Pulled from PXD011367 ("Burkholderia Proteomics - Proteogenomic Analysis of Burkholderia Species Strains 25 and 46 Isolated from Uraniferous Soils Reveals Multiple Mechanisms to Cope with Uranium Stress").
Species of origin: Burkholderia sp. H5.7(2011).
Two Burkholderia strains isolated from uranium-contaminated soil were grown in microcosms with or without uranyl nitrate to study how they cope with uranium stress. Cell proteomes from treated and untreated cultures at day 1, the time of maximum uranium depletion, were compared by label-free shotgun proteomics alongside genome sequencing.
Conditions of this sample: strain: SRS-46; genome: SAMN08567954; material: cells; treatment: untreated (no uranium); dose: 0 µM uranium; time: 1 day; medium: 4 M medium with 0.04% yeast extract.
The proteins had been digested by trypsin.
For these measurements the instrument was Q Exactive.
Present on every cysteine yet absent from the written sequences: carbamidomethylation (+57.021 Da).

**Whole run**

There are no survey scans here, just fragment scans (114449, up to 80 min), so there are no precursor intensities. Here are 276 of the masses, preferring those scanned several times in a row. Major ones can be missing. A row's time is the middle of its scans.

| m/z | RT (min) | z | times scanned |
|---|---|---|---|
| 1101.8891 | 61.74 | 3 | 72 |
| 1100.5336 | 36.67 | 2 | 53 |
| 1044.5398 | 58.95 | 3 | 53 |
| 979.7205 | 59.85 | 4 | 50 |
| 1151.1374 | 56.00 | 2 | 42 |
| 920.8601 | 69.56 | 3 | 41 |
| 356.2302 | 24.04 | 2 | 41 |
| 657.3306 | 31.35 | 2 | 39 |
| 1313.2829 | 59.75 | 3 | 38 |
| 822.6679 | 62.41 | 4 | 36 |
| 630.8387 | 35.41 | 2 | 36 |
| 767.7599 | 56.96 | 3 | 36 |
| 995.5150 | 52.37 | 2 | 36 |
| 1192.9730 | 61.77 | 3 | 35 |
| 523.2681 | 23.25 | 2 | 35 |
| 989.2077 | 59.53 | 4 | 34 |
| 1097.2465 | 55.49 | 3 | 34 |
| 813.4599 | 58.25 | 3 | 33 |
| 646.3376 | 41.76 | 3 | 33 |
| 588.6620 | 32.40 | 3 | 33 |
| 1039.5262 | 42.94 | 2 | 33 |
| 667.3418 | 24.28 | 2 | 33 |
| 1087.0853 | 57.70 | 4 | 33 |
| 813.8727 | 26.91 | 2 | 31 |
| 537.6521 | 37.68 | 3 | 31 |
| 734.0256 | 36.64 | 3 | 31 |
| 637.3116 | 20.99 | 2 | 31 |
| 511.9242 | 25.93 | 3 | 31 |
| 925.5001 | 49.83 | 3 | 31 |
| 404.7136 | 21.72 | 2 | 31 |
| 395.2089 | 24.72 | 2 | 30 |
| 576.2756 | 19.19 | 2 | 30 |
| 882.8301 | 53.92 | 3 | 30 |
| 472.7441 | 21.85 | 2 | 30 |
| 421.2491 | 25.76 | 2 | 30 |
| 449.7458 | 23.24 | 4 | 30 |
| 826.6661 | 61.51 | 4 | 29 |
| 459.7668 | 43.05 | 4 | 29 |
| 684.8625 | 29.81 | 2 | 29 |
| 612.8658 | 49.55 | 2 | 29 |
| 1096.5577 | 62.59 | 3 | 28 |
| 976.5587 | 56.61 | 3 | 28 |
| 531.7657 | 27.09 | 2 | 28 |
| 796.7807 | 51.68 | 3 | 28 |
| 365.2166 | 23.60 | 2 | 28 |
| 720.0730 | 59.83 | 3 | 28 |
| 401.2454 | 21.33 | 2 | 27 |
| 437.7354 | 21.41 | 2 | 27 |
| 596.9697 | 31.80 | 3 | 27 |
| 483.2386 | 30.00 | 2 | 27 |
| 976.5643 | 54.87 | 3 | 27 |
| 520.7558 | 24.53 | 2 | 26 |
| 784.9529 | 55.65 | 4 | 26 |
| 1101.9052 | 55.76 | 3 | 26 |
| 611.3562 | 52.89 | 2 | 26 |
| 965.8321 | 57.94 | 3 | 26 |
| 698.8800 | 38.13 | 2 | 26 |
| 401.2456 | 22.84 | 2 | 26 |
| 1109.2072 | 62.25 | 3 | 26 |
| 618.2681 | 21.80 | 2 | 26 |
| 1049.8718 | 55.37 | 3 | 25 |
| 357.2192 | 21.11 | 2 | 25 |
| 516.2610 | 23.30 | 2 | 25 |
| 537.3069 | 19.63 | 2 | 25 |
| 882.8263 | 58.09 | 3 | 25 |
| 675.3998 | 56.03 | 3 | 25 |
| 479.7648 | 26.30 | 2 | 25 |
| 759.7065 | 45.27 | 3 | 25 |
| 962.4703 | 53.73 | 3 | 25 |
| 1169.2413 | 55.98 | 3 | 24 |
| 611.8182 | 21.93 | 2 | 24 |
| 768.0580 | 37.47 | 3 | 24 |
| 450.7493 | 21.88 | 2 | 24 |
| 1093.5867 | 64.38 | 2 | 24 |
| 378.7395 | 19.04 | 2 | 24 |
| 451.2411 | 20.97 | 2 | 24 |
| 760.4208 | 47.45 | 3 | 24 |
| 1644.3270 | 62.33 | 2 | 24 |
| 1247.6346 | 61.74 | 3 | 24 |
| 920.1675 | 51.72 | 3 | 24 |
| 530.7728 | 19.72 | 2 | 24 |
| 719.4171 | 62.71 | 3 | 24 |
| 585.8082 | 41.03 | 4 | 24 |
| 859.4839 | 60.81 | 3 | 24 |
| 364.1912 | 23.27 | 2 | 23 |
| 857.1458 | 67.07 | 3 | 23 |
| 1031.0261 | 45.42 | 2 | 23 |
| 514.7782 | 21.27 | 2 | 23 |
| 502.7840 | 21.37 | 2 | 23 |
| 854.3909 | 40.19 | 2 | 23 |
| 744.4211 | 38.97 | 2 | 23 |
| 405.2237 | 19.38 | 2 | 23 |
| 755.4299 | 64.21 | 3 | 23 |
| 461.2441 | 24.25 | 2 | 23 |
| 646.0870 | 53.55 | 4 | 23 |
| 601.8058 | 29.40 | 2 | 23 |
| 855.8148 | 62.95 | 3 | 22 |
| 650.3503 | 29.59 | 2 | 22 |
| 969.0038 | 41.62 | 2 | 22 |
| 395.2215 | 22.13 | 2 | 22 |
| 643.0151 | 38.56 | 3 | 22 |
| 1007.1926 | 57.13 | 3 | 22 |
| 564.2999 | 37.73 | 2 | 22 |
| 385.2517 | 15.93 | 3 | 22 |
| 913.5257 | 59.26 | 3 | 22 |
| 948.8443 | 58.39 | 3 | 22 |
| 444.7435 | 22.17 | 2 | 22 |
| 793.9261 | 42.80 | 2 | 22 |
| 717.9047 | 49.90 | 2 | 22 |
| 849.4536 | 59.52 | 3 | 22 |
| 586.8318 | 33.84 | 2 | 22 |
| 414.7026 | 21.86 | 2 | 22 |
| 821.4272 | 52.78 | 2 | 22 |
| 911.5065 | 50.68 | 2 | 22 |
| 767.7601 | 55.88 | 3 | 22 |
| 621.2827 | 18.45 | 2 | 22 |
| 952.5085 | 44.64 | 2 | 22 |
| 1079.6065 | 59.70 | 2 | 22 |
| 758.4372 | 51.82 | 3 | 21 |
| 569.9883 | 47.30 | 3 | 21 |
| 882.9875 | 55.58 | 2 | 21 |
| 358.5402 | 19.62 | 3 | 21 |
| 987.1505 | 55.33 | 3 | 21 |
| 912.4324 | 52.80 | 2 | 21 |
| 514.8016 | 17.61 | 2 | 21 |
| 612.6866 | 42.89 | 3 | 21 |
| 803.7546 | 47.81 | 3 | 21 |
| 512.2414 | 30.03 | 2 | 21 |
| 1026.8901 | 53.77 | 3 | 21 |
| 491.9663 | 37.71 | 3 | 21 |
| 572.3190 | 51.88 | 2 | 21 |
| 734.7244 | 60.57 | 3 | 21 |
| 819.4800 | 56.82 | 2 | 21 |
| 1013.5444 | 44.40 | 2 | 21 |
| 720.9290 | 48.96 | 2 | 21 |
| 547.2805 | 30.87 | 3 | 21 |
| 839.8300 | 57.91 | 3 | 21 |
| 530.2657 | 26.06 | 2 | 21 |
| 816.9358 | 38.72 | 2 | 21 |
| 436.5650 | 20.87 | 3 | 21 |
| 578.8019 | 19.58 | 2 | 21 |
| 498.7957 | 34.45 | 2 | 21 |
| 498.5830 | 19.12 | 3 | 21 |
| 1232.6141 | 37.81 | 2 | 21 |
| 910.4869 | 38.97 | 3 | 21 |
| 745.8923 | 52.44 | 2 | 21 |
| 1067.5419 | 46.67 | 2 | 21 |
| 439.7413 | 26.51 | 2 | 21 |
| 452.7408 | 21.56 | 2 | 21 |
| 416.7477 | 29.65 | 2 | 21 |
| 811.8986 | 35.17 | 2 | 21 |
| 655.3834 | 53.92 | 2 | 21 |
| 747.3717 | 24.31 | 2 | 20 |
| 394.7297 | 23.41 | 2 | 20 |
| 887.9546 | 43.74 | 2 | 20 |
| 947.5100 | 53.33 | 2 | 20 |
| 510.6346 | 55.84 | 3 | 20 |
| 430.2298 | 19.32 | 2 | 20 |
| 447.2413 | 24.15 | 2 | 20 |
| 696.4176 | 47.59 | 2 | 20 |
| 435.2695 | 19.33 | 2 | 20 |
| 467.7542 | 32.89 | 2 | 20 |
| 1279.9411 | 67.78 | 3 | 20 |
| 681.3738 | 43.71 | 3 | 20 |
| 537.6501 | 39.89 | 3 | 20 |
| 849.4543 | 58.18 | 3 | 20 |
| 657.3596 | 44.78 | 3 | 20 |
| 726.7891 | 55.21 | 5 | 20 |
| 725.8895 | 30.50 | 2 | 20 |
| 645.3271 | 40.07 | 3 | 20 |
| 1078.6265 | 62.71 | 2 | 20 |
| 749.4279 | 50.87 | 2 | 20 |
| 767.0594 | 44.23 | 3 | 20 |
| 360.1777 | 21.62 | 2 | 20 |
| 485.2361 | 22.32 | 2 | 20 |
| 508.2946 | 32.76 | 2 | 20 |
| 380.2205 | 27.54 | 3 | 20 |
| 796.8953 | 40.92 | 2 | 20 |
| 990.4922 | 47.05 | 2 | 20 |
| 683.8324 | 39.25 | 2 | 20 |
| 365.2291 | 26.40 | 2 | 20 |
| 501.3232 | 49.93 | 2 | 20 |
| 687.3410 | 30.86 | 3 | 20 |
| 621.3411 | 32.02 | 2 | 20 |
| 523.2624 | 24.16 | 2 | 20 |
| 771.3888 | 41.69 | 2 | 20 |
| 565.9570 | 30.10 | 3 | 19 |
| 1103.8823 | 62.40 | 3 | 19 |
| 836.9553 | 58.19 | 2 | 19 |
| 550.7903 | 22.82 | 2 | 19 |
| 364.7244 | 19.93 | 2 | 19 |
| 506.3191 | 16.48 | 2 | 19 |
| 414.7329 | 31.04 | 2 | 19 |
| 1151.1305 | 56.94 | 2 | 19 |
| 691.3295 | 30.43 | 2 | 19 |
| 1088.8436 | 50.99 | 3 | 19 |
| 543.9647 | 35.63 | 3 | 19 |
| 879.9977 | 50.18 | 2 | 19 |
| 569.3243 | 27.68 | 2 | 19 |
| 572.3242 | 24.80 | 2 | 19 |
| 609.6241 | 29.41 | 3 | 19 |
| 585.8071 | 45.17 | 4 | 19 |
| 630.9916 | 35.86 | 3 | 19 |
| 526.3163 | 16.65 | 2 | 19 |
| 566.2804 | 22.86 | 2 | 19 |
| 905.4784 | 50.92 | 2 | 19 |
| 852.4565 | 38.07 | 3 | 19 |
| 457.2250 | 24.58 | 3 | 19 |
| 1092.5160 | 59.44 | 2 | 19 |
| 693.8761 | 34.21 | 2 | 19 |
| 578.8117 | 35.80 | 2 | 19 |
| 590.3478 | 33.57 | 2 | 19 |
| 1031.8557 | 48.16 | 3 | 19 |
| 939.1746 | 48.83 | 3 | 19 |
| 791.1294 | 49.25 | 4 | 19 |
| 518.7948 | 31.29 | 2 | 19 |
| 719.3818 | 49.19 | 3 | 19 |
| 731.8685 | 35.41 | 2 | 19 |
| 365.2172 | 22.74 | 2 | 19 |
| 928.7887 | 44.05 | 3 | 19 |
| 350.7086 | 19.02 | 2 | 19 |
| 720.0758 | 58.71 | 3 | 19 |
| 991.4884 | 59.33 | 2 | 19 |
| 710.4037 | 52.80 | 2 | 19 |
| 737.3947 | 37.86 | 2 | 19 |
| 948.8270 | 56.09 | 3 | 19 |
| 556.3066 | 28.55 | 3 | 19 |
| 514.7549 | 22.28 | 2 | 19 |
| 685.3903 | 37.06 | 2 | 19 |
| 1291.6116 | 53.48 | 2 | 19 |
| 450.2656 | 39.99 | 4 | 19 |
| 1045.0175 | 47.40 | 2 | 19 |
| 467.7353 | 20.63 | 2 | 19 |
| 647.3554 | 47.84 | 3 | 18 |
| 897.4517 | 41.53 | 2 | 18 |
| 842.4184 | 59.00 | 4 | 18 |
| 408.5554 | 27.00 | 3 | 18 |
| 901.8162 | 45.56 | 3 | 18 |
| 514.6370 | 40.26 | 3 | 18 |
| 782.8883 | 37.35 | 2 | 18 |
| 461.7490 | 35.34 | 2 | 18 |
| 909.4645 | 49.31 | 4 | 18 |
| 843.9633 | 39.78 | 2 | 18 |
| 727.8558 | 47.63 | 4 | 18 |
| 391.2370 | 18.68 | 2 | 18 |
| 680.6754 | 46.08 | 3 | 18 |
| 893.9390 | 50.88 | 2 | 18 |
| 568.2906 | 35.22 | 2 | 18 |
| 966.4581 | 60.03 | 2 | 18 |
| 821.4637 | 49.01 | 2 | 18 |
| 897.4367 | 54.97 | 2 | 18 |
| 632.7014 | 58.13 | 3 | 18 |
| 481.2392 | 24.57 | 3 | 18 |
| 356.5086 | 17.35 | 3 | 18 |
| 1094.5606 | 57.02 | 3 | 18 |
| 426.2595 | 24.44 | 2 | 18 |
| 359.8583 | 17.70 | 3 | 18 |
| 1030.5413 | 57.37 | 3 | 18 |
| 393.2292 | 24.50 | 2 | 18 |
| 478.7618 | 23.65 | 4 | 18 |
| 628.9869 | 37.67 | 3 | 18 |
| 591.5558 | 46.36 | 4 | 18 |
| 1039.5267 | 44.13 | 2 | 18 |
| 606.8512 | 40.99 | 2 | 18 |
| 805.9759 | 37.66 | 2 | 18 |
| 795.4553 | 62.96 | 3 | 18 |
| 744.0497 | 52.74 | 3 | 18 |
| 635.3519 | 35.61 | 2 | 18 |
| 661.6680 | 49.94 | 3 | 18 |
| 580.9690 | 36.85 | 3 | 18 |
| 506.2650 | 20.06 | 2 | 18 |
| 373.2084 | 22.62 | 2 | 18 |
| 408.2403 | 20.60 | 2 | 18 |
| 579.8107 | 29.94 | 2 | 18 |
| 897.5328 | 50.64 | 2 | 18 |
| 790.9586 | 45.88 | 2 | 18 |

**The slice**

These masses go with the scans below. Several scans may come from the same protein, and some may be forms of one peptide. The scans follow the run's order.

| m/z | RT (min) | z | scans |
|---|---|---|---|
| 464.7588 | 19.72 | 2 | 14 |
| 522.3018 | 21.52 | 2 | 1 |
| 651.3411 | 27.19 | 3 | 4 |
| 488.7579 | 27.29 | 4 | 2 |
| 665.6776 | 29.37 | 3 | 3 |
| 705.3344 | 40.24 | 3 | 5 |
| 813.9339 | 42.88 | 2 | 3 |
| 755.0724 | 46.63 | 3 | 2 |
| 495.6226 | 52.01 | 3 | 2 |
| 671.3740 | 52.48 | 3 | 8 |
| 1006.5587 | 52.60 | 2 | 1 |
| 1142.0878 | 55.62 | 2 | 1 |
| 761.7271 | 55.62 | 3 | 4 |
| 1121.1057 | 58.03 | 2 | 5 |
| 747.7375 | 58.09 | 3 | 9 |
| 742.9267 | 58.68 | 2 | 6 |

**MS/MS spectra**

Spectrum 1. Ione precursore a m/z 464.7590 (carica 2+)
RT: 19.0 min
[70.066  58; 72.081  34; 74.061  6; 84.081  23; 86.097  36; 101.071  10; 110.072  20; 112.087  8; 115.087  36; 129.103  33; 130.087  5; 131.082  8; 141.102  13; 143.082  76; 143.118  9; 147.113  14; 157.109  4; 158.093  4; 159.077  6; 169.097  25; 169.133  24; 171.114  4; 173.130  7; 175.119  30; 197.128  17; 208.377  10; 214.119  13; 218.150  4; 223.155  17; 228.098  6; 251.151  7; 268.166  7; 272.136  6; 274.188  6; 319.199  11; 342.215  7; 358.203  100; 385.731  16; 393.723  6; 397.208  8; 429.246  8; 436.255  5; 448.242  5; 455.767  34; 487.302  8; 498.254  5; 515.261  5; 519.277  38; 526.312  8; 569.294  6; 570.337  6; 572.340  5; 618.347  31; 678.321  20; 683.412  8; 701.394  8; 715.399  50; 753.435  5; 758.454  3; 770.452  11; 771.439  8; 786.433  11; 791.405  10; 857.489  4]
Putative peptide: AAAPVAETAK
Certainty: 99%
Fragment ions: 70.066 [Imm-P], 72.081 [Imm-V], 74.061 [Imm-T], 84.081 [Imm-K-NH3], 115.087 [a2], 129.103 [y1-H2O], 130.087 [y1-NH3], 141.102 [int(AP-CO)], 143.082 [b2], 143.118 [int(VA-CO)], 147.113 [y1], 169.097 [int(AP)], 169.133 [int(PV-CO)], 171.114 [int(VA)], 197.128 [int(PV)], 214.119 [b3], 218.150 [y2], 268.166 [int(APV)], 319.199 [y3], 358.203 [y7(2+)], 393.723 [y8(2+)], 397.208 [int(PVAE)], 429.246 [y9(2+)], 448.242 [y4], 498.254 [int(PVAET)], 519.277 [y5], 569.294 [int(PVAETA)], 618.347 [y6], 715.399 [y7], 786.433 [y8]

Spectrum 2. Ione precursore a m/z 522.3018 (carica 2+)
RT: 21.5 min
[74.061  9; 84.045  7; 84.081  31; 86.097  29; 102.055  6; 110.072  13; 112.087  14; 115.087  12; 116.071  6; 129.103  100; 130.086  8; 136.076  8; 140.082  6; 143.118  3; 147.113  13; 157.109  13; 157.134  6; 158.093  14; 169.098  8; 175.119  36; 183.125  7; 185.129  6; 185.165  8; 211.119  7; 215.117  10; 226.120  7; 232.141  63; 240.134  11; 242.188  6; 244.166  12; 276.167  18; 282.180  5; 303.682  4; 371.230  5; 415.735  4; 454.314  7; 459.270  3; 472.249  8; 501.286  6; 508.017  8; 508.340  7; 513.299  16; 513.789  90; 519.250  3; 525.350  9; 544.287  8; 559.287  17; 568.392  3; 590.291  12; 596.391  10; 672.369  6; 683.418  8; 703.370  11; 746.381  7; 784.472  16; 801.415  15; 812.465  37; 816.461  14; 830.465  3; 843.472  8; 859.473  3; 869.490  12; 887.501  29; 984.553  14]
Putative peptide: RALIAASEGR
Certainty: 99%
Fragment ions: 84.045 [Imm-E-H2O], 86.097 [Imm-L/I], 102.055 [Imm-E], 112.087 [Imm-R-NH3], 157.109 [y1-H2O], 157.134 [int(AL-CO)], 158.093 [y1-NH3], 175.119 [y1], 185.129 [int(AL)], 211.119 [b2-NH3], 215.117 [y2-NH3], 232.141 [y2], 454.314 [b4], 513.299 [p-H2O(2+)], 513.789 [p-NH3(2+)], 519.250 [y5], 525.350 [b5], 568.392 [a6], 590.291 [y6], 596.391 [b6], 683.418 [b7], 703.370 [y7], 784.472 [a8], 812.465 [b8], 816.461 [y8], 869.490 [b9], 887.501 [y9]

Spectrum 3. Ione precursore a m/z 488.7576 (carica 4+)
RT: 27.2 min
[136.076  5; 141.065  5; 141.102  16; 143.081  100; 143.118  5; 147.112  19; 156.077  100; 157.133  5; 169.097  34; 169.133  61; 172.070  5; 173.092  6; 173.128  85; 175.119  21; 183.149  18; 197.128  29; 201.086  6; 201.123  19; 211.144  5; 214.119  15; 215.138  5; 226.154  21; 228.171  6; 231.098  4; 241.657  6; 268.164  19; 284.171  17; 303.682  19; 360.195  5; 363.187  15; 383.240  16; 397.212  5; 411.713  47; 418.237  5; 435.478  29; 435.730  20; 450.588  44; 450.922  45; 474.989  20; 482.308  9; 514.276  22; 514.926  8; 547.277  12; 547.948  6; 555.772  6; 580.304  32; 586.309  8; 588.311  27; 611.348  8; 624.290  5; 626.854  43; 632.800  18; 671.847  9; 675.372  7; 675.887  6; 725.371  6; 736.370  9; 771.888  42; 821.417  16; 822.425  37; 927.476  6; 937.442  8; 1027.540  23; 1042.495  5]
Putative peptide: AAAPVAETAKDAGSTEVVKH
Certainty: 99%
Fragment ions: 143.081 [b2], 156.077 [y1], 214.119 [b3], 241.657 [y4(2+)], 268.164 [int(APV)], 284.171 [y2], 383.240 [y3], 435.478 [y17(4+)], 435.730 [y17(4+) 13C], 482.308 [y4], 514.926 [y15(3+)], 547.948 [y16(3+)], 580.304 [y17(3+)], 611.348 [y5], 671.847 [y13(2+)], 736.370 [y14(2+)], 771.888 [y15(2+)], 821.417 [y16(2+)], 927.476 [y9]
Probable second peptide in the scan: SLGNGVDPHEVANR/3 at m/z 488.91, with 175.119 [y1], 201.123 [b2], 360.195 [y3], 588.311 [y5], 725.371 [y6], 937.442 [y8]

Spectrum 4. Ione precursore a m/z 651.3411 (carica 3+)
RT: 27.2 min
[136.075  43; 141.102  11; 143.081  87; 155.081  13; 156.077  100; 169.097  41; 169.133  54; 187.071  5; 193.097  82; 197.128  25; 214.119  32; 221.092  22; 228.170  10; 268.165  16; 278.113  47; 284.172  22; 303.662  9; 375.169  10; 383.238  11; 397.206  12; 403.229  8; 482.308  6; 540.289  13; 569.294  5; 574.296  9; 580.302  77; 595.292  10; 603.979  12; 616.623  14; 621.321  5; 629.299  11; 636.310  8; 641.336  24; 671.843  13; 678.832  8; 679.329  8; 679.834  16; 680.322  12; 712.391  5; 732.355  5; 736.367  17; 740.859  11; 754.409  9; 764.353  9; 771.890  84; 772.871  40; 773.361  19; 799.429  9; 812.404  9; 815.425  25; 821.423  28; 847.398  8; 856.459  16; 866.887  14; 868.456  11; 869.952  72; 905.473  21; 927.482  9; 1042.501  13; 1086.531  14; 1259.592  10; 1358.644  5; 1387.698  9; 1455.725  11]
Same neutral mass as scan 3, in a different charge state and at about the same time. The peaks in common include scan 3's y3, y4, y9, y13(2+), y14(2+), y15(2+), y16(2+) and y17(3+).
Putative peptide: AAAPVAETAKDAGSTEVVKH
Certainty: 99%
Fragment ions: 143.081 [b2], 156.077 [y1], 214.119 [b3], 268.165 [int(APV)], 284.172 [y2], 383.238 [y3], 397.206 [int(PVAE)], 482.308 [y4], 569.294 [int(PVAETA)], 580.302 [y17(3+)], 603.979 [y18(3+)], 621.321 [y12(2+)], 671.843 [y13(2+)], 712.391 [y6], 736.367 [y14(2+)], 771.890 [y15(2+)], 799.429 [y7], 821.423 [y16(2+)], 856.459 [y8], 869.952 [y17(2+)], 905.473 [y18(2+)], 927.482 [y9], 1042.501 [y10]
Probable second peptide in the scan: GYGMGESGQAM[Oxidation]NITHQQK/3 at m/z 651.63, with 221.092 [b2], 278.113 [b3], 403.229 [y3], 540.289 [y4], 641.336 [y5], 868.456 [y7], 1086.531 [y9], 1358.644 [y12]

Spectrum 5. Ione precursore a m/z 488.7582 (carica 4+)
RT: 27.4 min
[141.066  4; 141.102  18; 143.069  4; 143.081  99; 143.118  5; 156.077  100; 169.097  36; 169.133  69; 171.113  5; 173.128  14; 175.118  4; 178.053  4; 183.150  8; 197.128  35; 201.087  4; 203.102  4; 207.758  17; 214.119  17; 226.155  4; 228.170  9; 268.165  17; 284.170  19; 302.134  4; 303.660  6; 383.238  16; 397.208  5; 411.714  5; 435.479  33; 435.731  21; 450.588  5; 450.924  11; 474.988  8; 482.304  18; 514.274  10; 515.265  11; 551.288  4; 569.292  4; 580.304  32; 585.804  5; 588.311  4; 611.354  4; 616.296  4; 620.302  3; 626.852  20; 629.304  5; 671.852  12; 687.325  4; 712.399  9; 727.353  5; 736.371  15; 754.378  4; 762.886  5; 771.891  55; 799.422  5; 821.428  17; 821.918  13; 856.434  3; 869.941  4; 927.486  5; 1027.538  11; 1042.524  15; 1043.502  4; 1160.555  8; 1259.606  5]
Same neutral mass as scan 4, at another charge and at about the same time. Recurring here: scan 4's y9, y10, y13(2+), y14(2+), y15(2+), y16(2+), y17(2+) and y17(3+).
Putative peptide: AAAPVAETAKDAGSTEVVKH
Certainty: 99%
Fragment ions: 141.102 [int(AP-CO)], 143.081 [b2], 143.118 [int(VA-CO)], 156.077 [y1], 169.097 [int(AP)], 169.133 [int(PV-CO)], 171.113 [int(VA)], 197.128 [int(PV)], 201.087 [int(AE)], 214.119 [b3], 228.170 [int(VK)], 268.165 [int(APV)], 284.170 [y2], 302.134 [int(AET)], 383.238 [y3], 397.208 [int(PVAE)], 435.479 [y17(4+)], 435.731 [y17(4+) 13C], 482.304 [y4], 569.292 [int(PVAETA)], 580.304 [y17(3+)], 585.804 [y11(2+)], 611.354 [y5], 671.852 [y13(2+)], 712.399 [y6], 727.353 [b16-NH3(2+)], 736.371 [y14(2+)], 762.886 [y15-H2O(2+)], 771.891 [y15(2+)], 799.422 [y7], 821.428 [y16(2+)], 869.941 [y17(2+)], 927.486 [y9], 1042.524 [y10]

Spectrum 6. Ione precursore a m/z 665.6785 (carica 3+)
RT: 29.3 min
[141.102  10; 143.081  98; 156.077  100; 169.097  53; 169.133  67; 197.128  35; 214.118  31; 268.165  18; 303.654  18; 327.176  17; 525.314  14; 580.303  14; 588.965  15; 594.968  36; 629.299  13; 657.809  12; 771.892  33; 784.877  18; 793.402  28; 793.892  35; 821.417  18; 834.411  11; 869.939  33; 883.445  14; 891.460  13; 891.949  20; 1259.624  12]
Putative peptide: AAAPVAETAKDAGSTEVVK[Carbamyl]H
Certainty: 40%
Fragment ions: 141.102 [int(AP-CO)], 143.081 [b2], 156.077 [y1], 169.097 [int(AP)], 169.133 [int(PV-CO)], 197.128 [int(PV)], 214.118 [b3], 268.165 [int(APV)], 327.176 [y2], 525.314 [y4], 784.877 [y15-NH3(2+)], 834.411 [y16-NH3(2+)], 891.460 [y17(2+)]

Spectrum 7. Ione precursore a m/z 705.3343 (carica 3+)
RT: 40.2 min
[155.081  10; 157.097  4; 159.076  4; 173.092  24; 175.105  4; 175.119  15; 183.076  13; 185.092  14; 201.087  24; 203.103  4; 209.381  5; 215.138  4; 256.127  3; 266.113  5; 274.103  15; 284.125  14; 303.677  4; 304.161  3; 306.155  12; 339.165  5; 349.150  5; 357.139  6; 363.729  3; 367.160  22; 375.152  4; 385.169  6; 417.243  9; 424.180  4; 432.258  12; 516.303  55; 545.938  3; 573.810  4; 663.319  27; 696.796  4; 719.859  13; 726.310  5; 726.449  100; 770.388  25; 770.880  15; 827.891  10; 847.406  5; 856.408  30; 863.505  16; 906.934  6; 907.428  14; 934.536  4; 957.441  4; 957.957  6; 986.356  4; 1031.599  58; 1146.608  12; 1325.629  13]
Putative peptide: unassigned

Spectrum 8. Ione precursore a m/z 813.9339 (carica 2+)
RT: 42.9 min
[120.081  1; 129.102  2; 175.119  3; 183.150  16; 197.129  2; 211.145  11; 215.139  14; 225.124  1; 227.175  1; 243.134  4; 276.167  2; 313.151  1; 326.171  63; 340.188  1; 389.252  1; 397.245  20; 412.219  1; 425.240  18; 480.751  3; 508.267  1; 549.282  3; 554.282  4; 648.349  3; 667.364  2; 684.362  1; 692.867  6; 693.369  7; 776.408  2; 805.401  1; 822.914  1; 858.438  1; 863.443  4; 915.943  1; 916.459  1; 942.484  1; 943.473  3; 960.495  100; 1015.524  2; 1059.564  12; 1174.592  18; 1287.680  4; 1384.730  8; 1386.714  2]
Putative peptide: EIPLDVPSQVCITR
Certainty: 99%
Fragment ions: 175.119 [y1], 183.150 [int(IP-CO)], 197.129 [int(VP)], 211.145 [int(IP)], 215.139 [a2], 225.124 [b2-H2O], 243.134 [b2], 276.167 [y2], 313.151 [int(PSQ)], 326.171 [int(PLD)], 340.188 [b3], 389.252 [y3], 412.219 [int(VPSQ)], 425.240 [int(PLDV)], 480.751 [y8(2+)], 549.282 [y4], 648.349 [y5], 667.364 [b6], 684.362 [y12-NH3(2+)], 692.867 [y12(2+)], 693.369 [y12(2+) 13C], 776.408 [y6], 863.443 [y7], 942.484 [y8-H2O], 943.473 [y8-NH3], 960.495 [y8], 1059.564 [y9], 1174.592 [y10], 1287.680 [y11], 1384.730 [y12]

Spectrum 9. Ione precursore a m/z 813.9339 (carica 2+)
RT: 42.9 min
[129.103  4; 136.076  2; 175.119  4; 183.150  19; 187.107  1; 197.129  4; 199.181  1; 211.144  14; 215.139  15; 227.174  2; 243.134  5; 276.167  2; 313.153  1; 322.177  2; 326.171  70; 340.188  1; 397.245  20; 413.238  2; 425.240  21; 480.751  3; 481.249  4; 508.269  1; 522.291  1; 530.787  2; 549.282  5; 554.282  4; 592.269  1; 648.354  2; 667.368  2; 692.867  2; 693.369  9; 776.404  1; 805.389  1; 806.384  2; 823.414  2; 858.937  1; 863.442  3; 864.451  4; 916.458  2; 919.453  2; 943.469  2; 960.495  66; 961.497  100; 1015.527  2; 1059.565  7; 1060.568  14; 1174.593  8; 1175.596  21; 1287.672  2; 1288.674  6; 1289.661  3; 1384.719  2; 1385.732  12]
The same precursor as scan 8 and at about the same time. Recurring here: that scan's y7, y8, y8(2+), y9, y10, y11, y12 and y12(2+).
Putative peptide: EIPLDVPSQVCITR
Certainty: 99%
Fragment ions: 175.119 [y1], 183.150 [int(IP-CO)], 197.129 [int(VP)], 211.144 [int(IP)], 215.139 [a2], 243.134 [b2], 276.167 [y2], 313.153 [int(PSQ)], 322.177 [b3-H2O], 326.171 [int(PLD)], 340.188 [b3], 425.240 [int(PLDV)], 480.751 [y8(2+)], 522.291 [int(PLDVP)], 549.282 [y4], 648.354 [y5], 667.368 [b6], 692.867 [y12(2+)], 776.404 [y6], 863.442 [y7], 943.469 [y8-NH3], 960.495 [y8], 961.497 [b9-H2O], 1059.565 [y9], 1060.568 [b10-H2O], 1174.593 [y10], 1287.672 [y11], 1384.719 [y12]

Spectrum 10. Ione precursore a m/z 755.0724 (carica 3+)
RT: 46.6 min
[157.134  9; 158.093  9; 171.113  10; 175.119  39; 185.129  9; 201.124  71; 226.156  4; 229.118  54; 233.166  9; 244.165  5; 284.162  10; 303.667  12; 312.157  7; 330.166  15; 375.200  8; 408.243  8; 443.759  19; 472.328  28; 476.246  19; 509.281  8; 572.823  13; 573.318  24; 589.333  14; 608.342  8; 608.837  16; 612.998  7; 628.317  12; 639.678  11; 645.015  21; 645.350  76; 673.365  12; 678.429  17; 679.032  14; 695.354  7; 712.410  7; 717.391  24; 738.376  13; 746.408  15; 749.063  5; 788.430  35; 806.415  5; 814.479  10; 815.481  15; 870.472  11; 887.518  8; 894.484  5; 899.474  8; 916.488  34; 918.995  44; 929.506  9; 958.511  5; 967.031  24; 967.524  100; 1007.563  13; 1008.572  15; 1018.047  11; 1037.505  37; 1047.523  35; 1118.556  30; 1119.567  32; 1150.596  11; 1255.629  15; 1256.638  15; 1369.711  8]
Putative peptide: DLTPPKEILHAMQAQITAER as its M+1 isotope
Certainty: 99%
Fragment ions: 158.093 [y1-NH3], 175.119 [y1], 201.124 [a2], 226.156 [int(PK)], 229.118 [b2], 312.157 [b3-H2O], 330.166 [b3], 375.200 [y3], 476.246 [y4], 572.823 [b10(2+)], 589.333 [y5], 608.342 [b11(2+)], 628.317 [y11(2+)], 645.015 [y17(3+)], 645.350 [y17(3+) 13C], 717.391 [y6], 749.063 [p-NH3(3+)], 788.430 [y7], 894.484 [b8], 899.474 [y8-NH3], 916.488 [y8], 958.511 [y17-NH3(2+)], 967.031 [y17(2+)], 967.524 [y17(2+) 13C], 1047.523 [y9], 1118.556 [y10], 1119.567 [y10 13C], 1255.629 [y11], 1256.638 [y11 13C]

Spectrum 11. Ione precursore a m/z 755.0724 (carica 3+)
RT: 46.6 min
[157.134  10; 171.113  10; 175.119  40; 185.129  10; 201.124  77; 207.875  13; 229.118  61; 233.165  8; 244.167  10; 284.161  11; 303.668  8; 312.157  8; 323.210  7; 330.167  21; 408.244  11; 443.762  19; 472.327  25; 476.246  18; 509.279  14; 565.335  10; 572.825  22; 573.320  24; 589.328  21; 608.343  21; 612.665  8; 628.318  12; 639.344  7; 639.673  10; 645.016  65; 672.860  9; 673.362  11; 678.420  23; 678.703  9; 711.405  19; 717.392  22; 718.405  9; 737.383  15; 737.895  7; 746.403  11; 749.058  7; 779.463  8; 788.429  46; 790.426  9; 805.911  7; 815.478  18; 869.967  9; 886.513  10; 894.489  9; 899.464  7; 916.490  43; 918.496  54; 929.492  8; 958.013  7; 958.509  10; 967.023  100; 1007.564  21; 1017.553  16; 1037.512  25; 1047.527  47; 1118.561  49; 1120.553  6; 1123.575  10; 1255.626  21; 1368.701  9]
Putative peptide: DLTPPKEILHAMQAQITAER as its M+1 isotope
Certainty: 99%
Fragment ions: 175.119 [y1], 201.124 [a2], 229.118 [b2], 312.157 [b3-H2O], 323.210 [int(PPK)], 330.167 [b3], 476.246 [y4], 565.335 [int(PPKEI)], 572.825 [b10(2+)], 589.328 [y5], 608.343 [b11(2+)], 628.318 [y11(2+)], 645.016 [y17(3+)], 678.420 [int(PPKEIL)], 678.703 [y18(3+)], 717.392 [y6], 737.895 [b13(2+)], 749.058 [p-NH3(3+)], 788.429 [y7], 805.911 [y14(2+)], 869.967 [y15(2+)], 894.489 [b8], 899.464 [y8-NH3], 916.490 [y8], 918.496 [y16(2+)], 958.013 [y17-H2O(2+)], 958.509 [y17-NH3(2+)], 967.023 [y17(2+)], 1007.564 [b9], 1017.553 [y18(2+)], 1047.527 [y9], 1118.561 [y10], 1255.626 [y11], 1368.701 [y12]

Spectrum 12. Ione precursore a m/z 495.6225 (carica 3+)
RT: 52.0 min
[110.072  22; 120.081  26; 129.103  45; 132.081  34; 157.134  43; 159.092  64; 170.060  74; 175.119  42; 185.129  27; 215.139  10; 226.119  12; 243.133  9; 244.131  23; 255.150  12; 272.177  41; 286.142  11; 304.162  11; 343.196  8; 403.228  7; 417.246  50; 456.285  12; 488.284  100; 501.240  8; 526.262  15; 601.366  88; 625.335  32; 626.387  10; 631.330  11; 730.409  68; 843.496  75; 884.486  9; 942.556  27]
Putative peptide: WIDKVLELALER
Certainty: 99%
Fragment ions: 157.134 [int(LA-CO)], 159.092 [Imm-W], 175.119 [y1], 185.129 [int(LA)], 215.139 [int(LE-CO)], 243.133 [int(LE)], 244.131 [int(DK)], 272.177 [a2], 304.162 [y2], 343.196 [int(DKV)], 417.246 [y3], 456.285 [int(IDKV)], 488.284 [y4], 526.262 [b4-NH3], 601.366 [y5], 625.335 [b5-NH3], 730.409 [y6], 843.496 [y7], 884.486 [b7], 942.556 [y8]

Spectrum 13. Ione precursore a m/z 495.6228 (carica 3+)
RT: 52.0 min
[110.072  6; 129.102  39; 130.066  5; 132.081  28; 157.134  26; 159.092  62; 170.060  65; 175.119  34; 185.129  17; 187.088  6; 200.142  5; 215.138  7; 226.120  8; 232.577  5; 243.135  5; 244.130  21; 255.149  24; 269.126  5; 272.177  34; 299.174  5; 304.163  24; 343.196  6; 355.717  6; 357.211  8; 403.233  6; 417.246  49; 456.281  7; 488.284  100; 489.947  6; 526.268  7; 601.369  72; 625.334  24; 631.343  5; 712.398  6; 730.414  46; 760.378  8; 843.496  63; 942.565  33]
The same precursor as scan 12 and at about the same time. Recurring here: scan 12's y1, y2, y3, y4, y5, y6, y7 and y8.
Putative peptide: WIDKVLELALER
Certainty: 99%
Fragment ions: 157.134 [int(LA-CO)], 159.092 [Imm-W], 175.119 [y1], 185.129 [int(LA)], 215.138 [int(LE-CO)], 243.135 [int(LE)], 244.130 [int(DK)], 272.177 [a2], 304.163 [y2], 343.196 [int(DKV)], 417.246 [y3], 456.281 [int(IDKV)], 488.284 [y4], 489.947 [p-NH3(3+)], 526.268 [b4-NH3], 601.369 [y5], 625.334 [b5-NH3], 712.398 [y6-H2O], 730.414 [y6], 843.496 [y7], 942.565 [y8]

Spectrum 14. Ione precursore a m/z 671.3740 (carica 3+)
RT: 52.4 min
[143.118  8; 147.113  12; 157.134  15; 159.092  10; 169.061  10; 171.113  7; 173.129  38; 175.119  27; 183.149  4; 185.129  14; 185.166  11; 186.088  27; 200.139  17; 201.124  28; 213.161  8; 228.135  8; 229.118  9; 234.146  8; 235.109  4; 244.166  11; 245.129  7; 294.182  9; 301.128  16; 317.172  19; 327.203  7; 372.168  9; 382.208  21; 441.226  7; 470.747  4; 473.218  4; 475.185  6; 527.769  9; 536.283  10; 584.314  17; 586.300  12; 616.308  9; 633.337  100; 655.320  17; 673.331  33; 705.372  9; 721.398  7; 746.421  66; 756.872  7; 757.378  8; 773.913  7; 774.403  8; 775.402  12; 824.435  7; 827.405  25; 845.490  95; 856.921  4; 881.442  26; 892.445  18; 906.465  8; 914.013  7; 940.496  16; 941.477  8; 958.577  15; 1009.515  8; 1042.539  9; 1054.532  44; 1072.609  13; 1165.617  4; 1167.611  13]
Putative peptide: YHATLSPGLNIVLPFVDR
Certainty: 99%
Fragment ions: 143.118 [int(GL-CO)], 171.113 [int(GL)], 173.129 [int(LS-CO)], 175.119 [y1], 185.166 [int(IV-CO)], 200.139 [int(LN-CO)], 201.124 [int(LS)], 213.161 [int(IV)], 228.135 [int(LN)], 245.129 [int(PF)], 301.128 [b2], 317.172 [y5(2+)], 327.203 [int(NIV)], 372.168 [b3], 382.208 [int(PGLN)], 470.747 [b9(2+)], 473.218 [b4], 527.769 [b10(2+)], 536.283 [y4], 584.314 [b11(2+)], 586.300 [b5], 616.308 [y5-NH3], 633.337 [y5], 655.320 [b6-H2O], 673.331 [b6], 746.421 [y6], 827.405 [b8], 845.490 [y7], 940.496 [b9], 958.577 [y8], 1054.532 [b10], 1072.609 [y9], 1167.611 [b11]

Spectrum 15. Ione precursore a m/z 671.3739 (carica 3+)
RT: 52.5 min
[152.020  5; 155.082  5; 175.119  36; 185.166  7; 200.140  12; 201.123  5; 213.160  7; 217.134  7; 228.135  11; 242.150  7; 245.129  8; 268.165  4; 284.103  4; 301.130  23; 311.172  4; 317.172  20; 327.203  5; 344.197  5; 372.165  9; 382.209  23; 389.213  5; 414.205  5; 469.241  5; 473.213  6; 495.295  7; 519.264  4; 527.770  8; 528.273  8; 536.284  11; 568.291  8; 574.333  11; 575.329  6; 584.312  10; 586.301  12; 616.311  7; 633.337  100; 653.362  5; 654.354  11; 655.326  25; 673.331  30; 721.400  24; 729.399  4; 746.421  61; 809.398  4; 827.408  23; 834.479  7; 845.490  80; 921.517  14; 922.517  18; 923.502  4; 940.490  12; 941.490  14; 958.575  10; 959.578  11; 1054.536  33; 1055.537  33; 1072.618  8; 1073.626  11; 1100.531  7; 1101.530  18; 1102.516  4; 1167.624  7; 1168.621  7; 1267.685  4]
The same precursor as scan 14 and at about the same time. Shared peaks include scan 14's y1, y4, y5, y5(2+), y6, y7, y8 and y9.
Putative peptide: YHATLSPGLNIVLPFVDR
Certainty: 99%
Fragment ions: 155.082 [int(PG)], 175.119 [y1], 185.166 [int(IV-CO)], 200.140 [int(LN-CO)], 201.123 [int(LS)], 213.160 [int(IV)], 217.134 [int(PF-CO)], 228.135 [int(LN)], 245.129 [int(PF)], 268.165 [int(PGL)], 301.130 [b2], 317.172 [y5(2+)], 327.203 [int(NIV)], 344.197 [int(PFV)], 372.165 [b3], 382.209 [int(PGLN)], 389.213 [y3], 414.205 [b8(2+)], 473.213 [b4], 495.295 [int(PGLNI)], 527.770 [b10(2+)], 528.273 [b10(2+) 13C], 536.284 [y4], 568.291 [b5-H2O], 584.312 [b11(2+)], 586.301 [b5], 616.311 [y5-NH3], 633.337 [y5], 655.326 [b6-H2O], 673.331 [b6], 729.399 [y6-NH3], 746.421 [y6], 809.398 [b8-H2O], 827.408 [b8], 845.490 [y7], 940.490 [b9], 941.490 [b9 13C], 958.575 [y8], 959.578 [y8 13C], 1054.536 [b10], 1055.537 [b10 13C], 1072.618 [y9], 1167.624 [b11], 1168.621 [b11 13C]

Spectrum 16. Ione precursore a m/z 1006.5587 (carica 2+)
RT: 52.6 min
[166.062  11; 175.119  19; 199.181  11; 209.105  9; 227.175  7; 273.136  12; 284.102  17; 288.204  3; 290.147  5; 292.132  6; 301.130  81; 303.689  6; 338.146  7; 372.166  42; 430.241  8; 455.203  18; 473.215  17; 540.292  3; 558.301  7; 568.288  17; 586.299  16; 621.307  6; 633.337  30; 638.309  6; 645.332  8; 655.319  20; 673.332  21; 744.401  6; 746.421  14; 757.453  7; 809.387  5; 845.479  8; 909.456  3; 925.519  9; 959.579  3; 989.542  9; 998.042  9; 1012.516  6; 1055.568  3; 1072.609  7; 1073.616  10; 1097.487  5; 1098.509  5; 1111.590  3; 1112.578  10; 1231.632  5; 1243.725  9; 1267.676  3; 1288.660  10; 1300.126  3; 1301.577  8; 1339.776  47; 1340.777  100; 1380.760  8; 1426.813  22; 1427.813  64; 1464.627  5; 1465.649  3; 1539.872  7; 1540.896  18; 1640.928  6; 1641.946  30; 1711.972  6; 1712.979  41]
Same neutral mass as scan 14, in a different charge state and at about the same time. Shared peaks include scan 14's b4, b5, b6, y1, y5, y6, y7 and y9.
Putative peptide: YHATLSPGLNIVLPFVDR
Certainty: 99%
Fragment ions: 175.119 [y1], 209.105 [int(HA)], 273.136 [a2], 290.147 [y2], 301.130 [b2], 372.166 [b3], 455.203 [b4-H2O], 473.215 [b4], 558.301 [a5], 568.288 [b5-H2O], 586.299 [b5], 633.337 [y5], 645.332 [a6], 655.319 [b6-H2O], 673.332 [b6], 746.421 [y6], 809.387 [b8-H2O], 845.479 [y7], 998.042 [p-NH3(2+)], 1072.609 [y9], 1339.776 [y12], 1426.813 [y13], 1539.872 [y14], 1640.928 [y15], 1711.972 [y16]

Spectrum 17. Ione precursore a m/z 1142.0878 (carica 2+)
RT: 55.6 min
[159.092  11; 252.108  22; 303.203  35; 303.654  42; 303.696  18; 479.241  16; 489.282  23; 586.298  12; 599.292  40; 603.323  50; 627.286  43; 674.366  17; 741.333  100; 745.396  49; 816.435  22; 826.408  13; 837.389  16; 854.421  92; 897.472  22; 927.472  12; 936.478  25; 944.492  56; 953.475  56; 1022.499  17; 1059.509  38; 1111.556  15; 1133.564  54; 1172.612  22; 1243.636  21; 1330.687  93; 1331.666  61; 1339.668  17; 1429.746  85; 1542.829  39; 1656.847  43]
Putative peptide: DFINHNIVSALDQAAANWGVK
Certainty: 99%
Fragment ions: 159.092 [Imm-W], 252.108 [int(NH)], 303.203 [y3], 489.282 [y4], 586.298 [y5-NH3], 599.292 [a5], 603.323 [y5], 627.286 [b5], 674.366 [y6], 741.333 [b6], 745.396 [y7], 816.435 [y8], 837.389 [b7-NH3], 854.421 [b7], 897.472 [y17(2+)], 927.472 [y9-NH3], 944.492 [y9], 953.475 [b8], 1022.499 [b9-H2O], 1059.509 [y10], 1111.556 [b10], 1133.564 [p-NH3(2+)], 1172.612 [y11], 1243.636 [y12], 1330.687 [y13], 1339.668 [b12], 1429.746 [y14], 1542.829 [y15], 1656.847 [y16]

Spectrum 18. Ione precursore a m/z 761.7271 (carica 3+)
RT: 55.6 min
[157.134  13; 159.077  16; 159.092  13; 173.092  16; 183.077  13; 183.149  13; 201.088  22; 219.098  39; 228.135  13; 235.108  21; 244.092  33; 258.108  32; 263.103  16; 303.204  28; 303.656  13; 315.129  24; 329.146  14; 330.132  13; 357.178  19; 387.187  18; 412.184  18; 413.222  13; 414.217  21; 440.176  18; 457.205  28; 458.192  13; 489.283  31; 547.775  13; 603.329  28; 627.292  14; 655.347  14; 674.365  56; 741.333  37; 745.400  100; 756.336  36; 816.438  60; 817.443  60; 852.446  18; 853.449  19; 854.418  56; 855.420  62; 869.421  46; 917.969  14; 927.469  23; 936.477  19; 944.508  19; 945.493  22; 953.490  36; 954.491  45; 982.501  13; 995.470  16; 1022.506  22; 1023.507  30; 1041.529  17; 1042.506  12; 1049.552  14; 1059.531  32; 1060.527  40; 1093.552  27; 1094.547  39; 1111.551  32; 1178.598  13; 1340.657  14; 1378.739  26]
Same neutral mass as scan 17, in a different charge state and at about the same time. Shared peaks include that scan's b10, y3, y4, y5, y6, y7, y8 and y10.
Putative peptide: DFINHNIVSALDQAAANWGVK
Certainty: 99%
Fragment ions: 159.077 [int(SA)], 159.092 [Imm-W], 228.135 [int(IN)], 235.108 [a2], 244.092 [int(DQ)], 263.103 [b2], 303.204 [y3], 315.129 [int(DQA)], 357.178 [int(LDQ)], 387.187 [int(SALD)], 489.283 [y4], 603.329 [y5], 627.292 [b5], 674.365 [y6], 741.333 [b6], 745.400 [y7], 816.438 [y8], 817.443 [y8 13C], 854.418 [b7], 927.469 [y9-NH3], 945.493 [y18-H2O(2+)], 953.490 [b8], 954.491 [y18(2+)], 1022.506 [b9-H2O], 1042.506 [y10-NH3], 1059.531 [y10], 1060.527 [b20-NH3(2+)], 1093.552 [b10-H2O], 1111.551 [b10]

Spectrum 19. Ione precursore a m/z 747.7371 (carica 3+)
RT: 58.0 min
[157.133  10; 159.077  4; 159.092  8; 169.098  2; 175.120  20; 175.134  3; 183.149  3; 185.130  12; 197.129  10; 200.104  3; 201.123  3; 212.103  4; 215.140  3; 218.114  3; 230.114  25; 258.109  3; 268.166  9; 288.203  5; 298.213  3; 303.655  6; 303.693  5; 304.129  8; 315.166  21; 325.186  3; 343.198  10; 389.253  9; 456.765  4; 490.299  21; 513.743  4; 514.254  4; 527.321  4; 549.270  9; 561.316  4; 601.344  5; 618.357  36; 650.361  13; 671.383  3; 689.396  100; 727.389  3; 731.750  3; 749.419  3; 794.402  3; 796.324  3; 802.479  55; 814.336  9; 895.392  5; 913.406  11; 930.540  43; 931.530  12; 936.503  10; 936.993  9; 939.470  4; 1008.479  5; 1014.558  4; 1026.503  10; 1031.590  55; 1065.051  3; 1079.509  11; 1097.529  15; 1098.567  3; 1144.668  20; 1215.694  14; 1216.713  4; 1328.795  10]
Putative peptide: ASYGSSNFVLAITQLAQTTLR
Certainty: 50%
Also possible: ASYGSSNFVIAITQLAQTTLR (50%)
Fragment ions (top candidate): 157.133 [int(LA-CO)], 159.077 [b2], 175.120 [y1], 185.130 [int(LA)], 197.129 [int(IT-H2O)], 200.104 [int(AQ)], 212.103 [int(TQ-H2O)], 215.140 [int(IT)], 230.114 [int(TQ)], 288.203 [y2], 298.213 [int(LAI)], 304.129 [b3-H2O], 325.186 [int(ITQ-H2O)], 343.198 [int(ITQ)], 389.253 [y3], 456.765 [y8-H2O(2+)], 490.299 [y4], 618.357 [y5], 671.383 [y6-H2O], 689.396 [y6], 796.324 [b8-H2O], 802.479 [y7], 814.336 [b8], 895.392 [b9-H2O], 913.406 [b9], 930.540 [y8], 1008.479 [b10-H2O], 1014.558 [y9-NH3], 1026.503 [b10], 1031.590 [y9], 1079.509 [b11-H2O], 1097.529 [b11], 1144.668 [y10], 1215.694 [y11], 1328.795 [y12]

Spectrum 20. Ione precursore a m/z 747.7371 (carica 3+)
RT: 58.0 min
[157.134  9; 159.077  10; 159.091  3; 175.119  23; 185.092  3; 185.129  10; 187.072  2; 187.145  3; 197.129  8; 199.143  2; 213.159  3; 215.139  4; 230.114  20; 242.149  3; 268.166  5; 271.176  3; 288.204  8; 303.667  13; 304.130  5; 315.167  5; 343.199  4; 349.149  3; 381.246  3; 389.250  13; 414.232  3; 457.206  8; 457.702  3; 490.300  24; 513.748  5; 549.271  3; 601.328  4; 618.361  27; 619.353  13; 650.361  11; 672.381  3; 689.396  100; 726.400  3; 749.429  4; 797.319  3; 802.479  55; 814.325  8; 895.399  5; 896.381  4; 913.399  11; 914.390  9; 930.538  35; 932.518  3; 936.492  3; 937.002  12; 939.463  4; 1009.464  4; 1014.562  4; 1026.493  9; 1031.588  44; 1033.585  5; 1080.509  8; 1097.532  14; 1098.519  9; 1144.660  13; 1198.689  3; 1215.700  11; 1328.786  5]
Putative peptide: ASYGSSNFVLAITQLAQTTLR
Certainty: 50%
Also possible: ASYGSSNFVIAITQLAQTTLR (50%)
Fragment ions (top candidate): 157.134 [int(LA-CO)], 159.077 [b2], 175.119 [y1], 185.129 [int(LA)], 187.145 [int(IT-CO)], 197.129 [int(IT-H2O)], 213.159 [int(VL)], 215.139 [int(IT)], 230.114 [int(TQ)], 242.149 [int(QL)], 271.176 [y2-NH3], 288.204 [y2], 304.130 [b3-H2O], 343.199 [int(ITQ)], 349.149 [int(SNF)], 389.250 [y3], 490.300 [y4], 601.328 [y5-NH3], 618.361 [y5], 689.396 [y6], 797.319 [b8-NH3], 802.479 [y7], 895.399 [b9-H2O], 896.381 [b9-NH3], 913.399 [b9], 930.538 [y8], 1009.464 [b10-NH3], 1014.562 [y9-NH3], 1026.493 [b10], 1031.588 [y9], 1080.509 [b11-NH3], 1097.532 [b11], 1144.660 [y10], 1198.689 [y11-NH3], 1215.700 [y11], 1328.786 [y12]

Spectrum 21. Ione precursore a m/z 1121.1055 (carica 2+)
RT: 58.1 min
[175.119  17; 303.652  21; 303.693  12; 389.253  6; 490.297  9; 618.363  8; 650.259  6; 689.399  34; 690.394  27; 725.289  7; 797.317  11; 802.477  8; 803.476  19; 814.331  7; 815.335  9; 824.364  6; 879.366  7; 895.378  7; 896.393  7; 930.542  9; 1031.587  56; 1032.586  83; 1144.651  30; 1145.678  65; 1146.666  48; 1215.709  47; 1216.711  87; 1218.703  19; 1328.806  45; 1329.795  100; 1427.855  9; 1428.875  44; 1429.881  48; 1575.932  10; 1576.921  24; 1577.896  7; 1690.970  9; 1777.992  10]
Putative peptide: ASYGSSNFVLAITQLAQTTLR
Certainty: 50%
Also possible: ASYGSSNFVIAITQLAQTTLR (50%)
Fragment ions (top candidate): 175.119 [y1], 389.253 [y3], 490.297 [y4], 618.363 [y5], 689.399 [y6], 797.317 [b8-NH3], 802.477 [y7], 814.331 [b8], 895.378 [b9-H2O], 896.393 [b9-NH3], 930.542 [y8], 1031.587 [y9], 1144.651 [y10], 1215.709 [y11], 1328.806 [y12], 1427.855 [y13]

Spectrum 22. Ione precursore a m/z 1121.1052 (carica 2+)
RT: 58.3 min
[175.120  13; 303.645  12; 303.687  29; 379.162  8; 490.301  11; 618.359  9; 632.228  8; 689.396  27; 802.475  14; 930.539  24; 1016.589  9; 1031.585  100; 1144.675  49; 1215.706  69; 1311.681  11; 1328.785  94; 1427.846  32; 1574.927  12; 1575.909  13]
Putative peptide: ASYGSSNFVLAITQLAQTTLR
Certainty: 50%
Also possible: ASYGSSNFVIAITQLAQTTLR (50%)
Fragment ions (top candidate): 175.120 [y1], 379.162 [b4], 490.301 [y4], 618.359 [y5], 689.396 [y6], 802.475 [y7], 930.539 [y8], 1031.585 [y9], 1144.675 [y10], 1215.706 [y11], 1328.785 [y12], 1427.846 [y13], 1574.927 [y14]

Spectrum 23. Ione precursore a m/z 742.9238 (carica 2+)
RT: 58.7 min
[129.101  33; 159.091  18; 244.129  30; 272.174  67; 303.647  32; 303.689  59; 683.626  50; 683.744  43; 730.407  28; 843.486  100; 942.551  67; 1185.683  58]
Same neutral mass as scan 12, at another charge, but 7 min later. Shared peaks include scan 12's y6, y7 and y8.
Putative peptide: WIDKVLELALER
Certainty: 90%
Fragment ions: 159.091 [Imm-W], 244.129 [int(DK)], 272.174 [a2], 730.407 [y6], 843.486 [y7], 942.551 [y8], 1185.683 [y10]

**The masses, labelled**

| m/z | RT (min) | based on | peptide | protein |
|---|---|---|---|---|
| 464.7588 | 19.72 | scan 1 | AAAPVAETAK | lon |
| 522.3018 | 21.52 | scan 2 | RALIAASEGR | Paraslipin (A0AB74DB25) |
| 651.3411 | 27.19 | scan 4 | AAAPVAETAKDAGSTEVVKH | lon |
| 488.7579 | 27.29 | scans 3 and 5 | AAAPVAETAKDAGSTEVVKH | lon |
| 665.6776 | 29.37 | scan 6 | AAAPVAETAKDAGSTEVVK[Carbamyl]H (only a guess) | lon, if the peptide is right |
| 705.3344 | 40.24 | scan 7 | unknown | - |
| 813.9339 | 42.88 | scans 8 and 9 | EIPLDVPSQVCITR | Paraslipin (A0AB74DB25) |
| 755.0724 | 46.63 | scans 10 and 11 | DLTPPKEILHAMQAQITAER as its M+1 isotope | Paraslipin (A0AB74DB25) |
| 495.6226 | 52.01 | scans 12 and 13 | WIDKVLELALER | lon |
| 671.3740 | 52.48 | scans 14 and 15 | YHATLSPGLNIVLPFVDR | Paraslipin (A0AB74DB25) |
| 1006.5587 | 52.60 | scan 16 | YHATLSPGLNIVLPFVDR | Paraslipin (A0AB74DB25) |
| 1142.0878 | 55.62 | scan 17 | DFINHNIVSALDQAAANWGVK | Paraslipin (A0AB74DB25) |
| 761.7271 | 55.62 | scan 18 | DFINHNIVSALDQAAANWGVK | Paraslipin (A0AB74DB25) |
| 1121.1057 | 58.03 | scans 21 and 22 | ASYGSSNFVLAITQLAQTTLR (I or L uncertain) | Paraslipin (A0AB74DB25) |
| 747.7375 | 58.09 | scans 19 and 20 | ASYGSSNFVLAITQLAQTTLR (I or L uncertain) | Paraslipin (A0AB74DB25) |
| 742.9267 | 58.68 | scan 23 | WIDKVLELALER | lon |

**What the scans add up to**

- Scans 1, 3, 4, 5, 12, 13 and 23: 3 peptides of Lon protease (lon, A0AB74DBG3, Burkholderia ubonensis). These scans cover residues 764-775 and 788-807 of its 807 residues. Scan 6 may belong here too.
- Scans 2, 8, 9, 10, 11, 14, 15, 16, 17, 18, 19, 20, 21 and 22: 6 peptides of Paraslipin (DF015_07990, A0AB74DB25, Burkholderia ubonensis). These scans cover residues 39-56, 65-78, 99-119, 135-155, 163-182 and 185-194 of its 315 residues.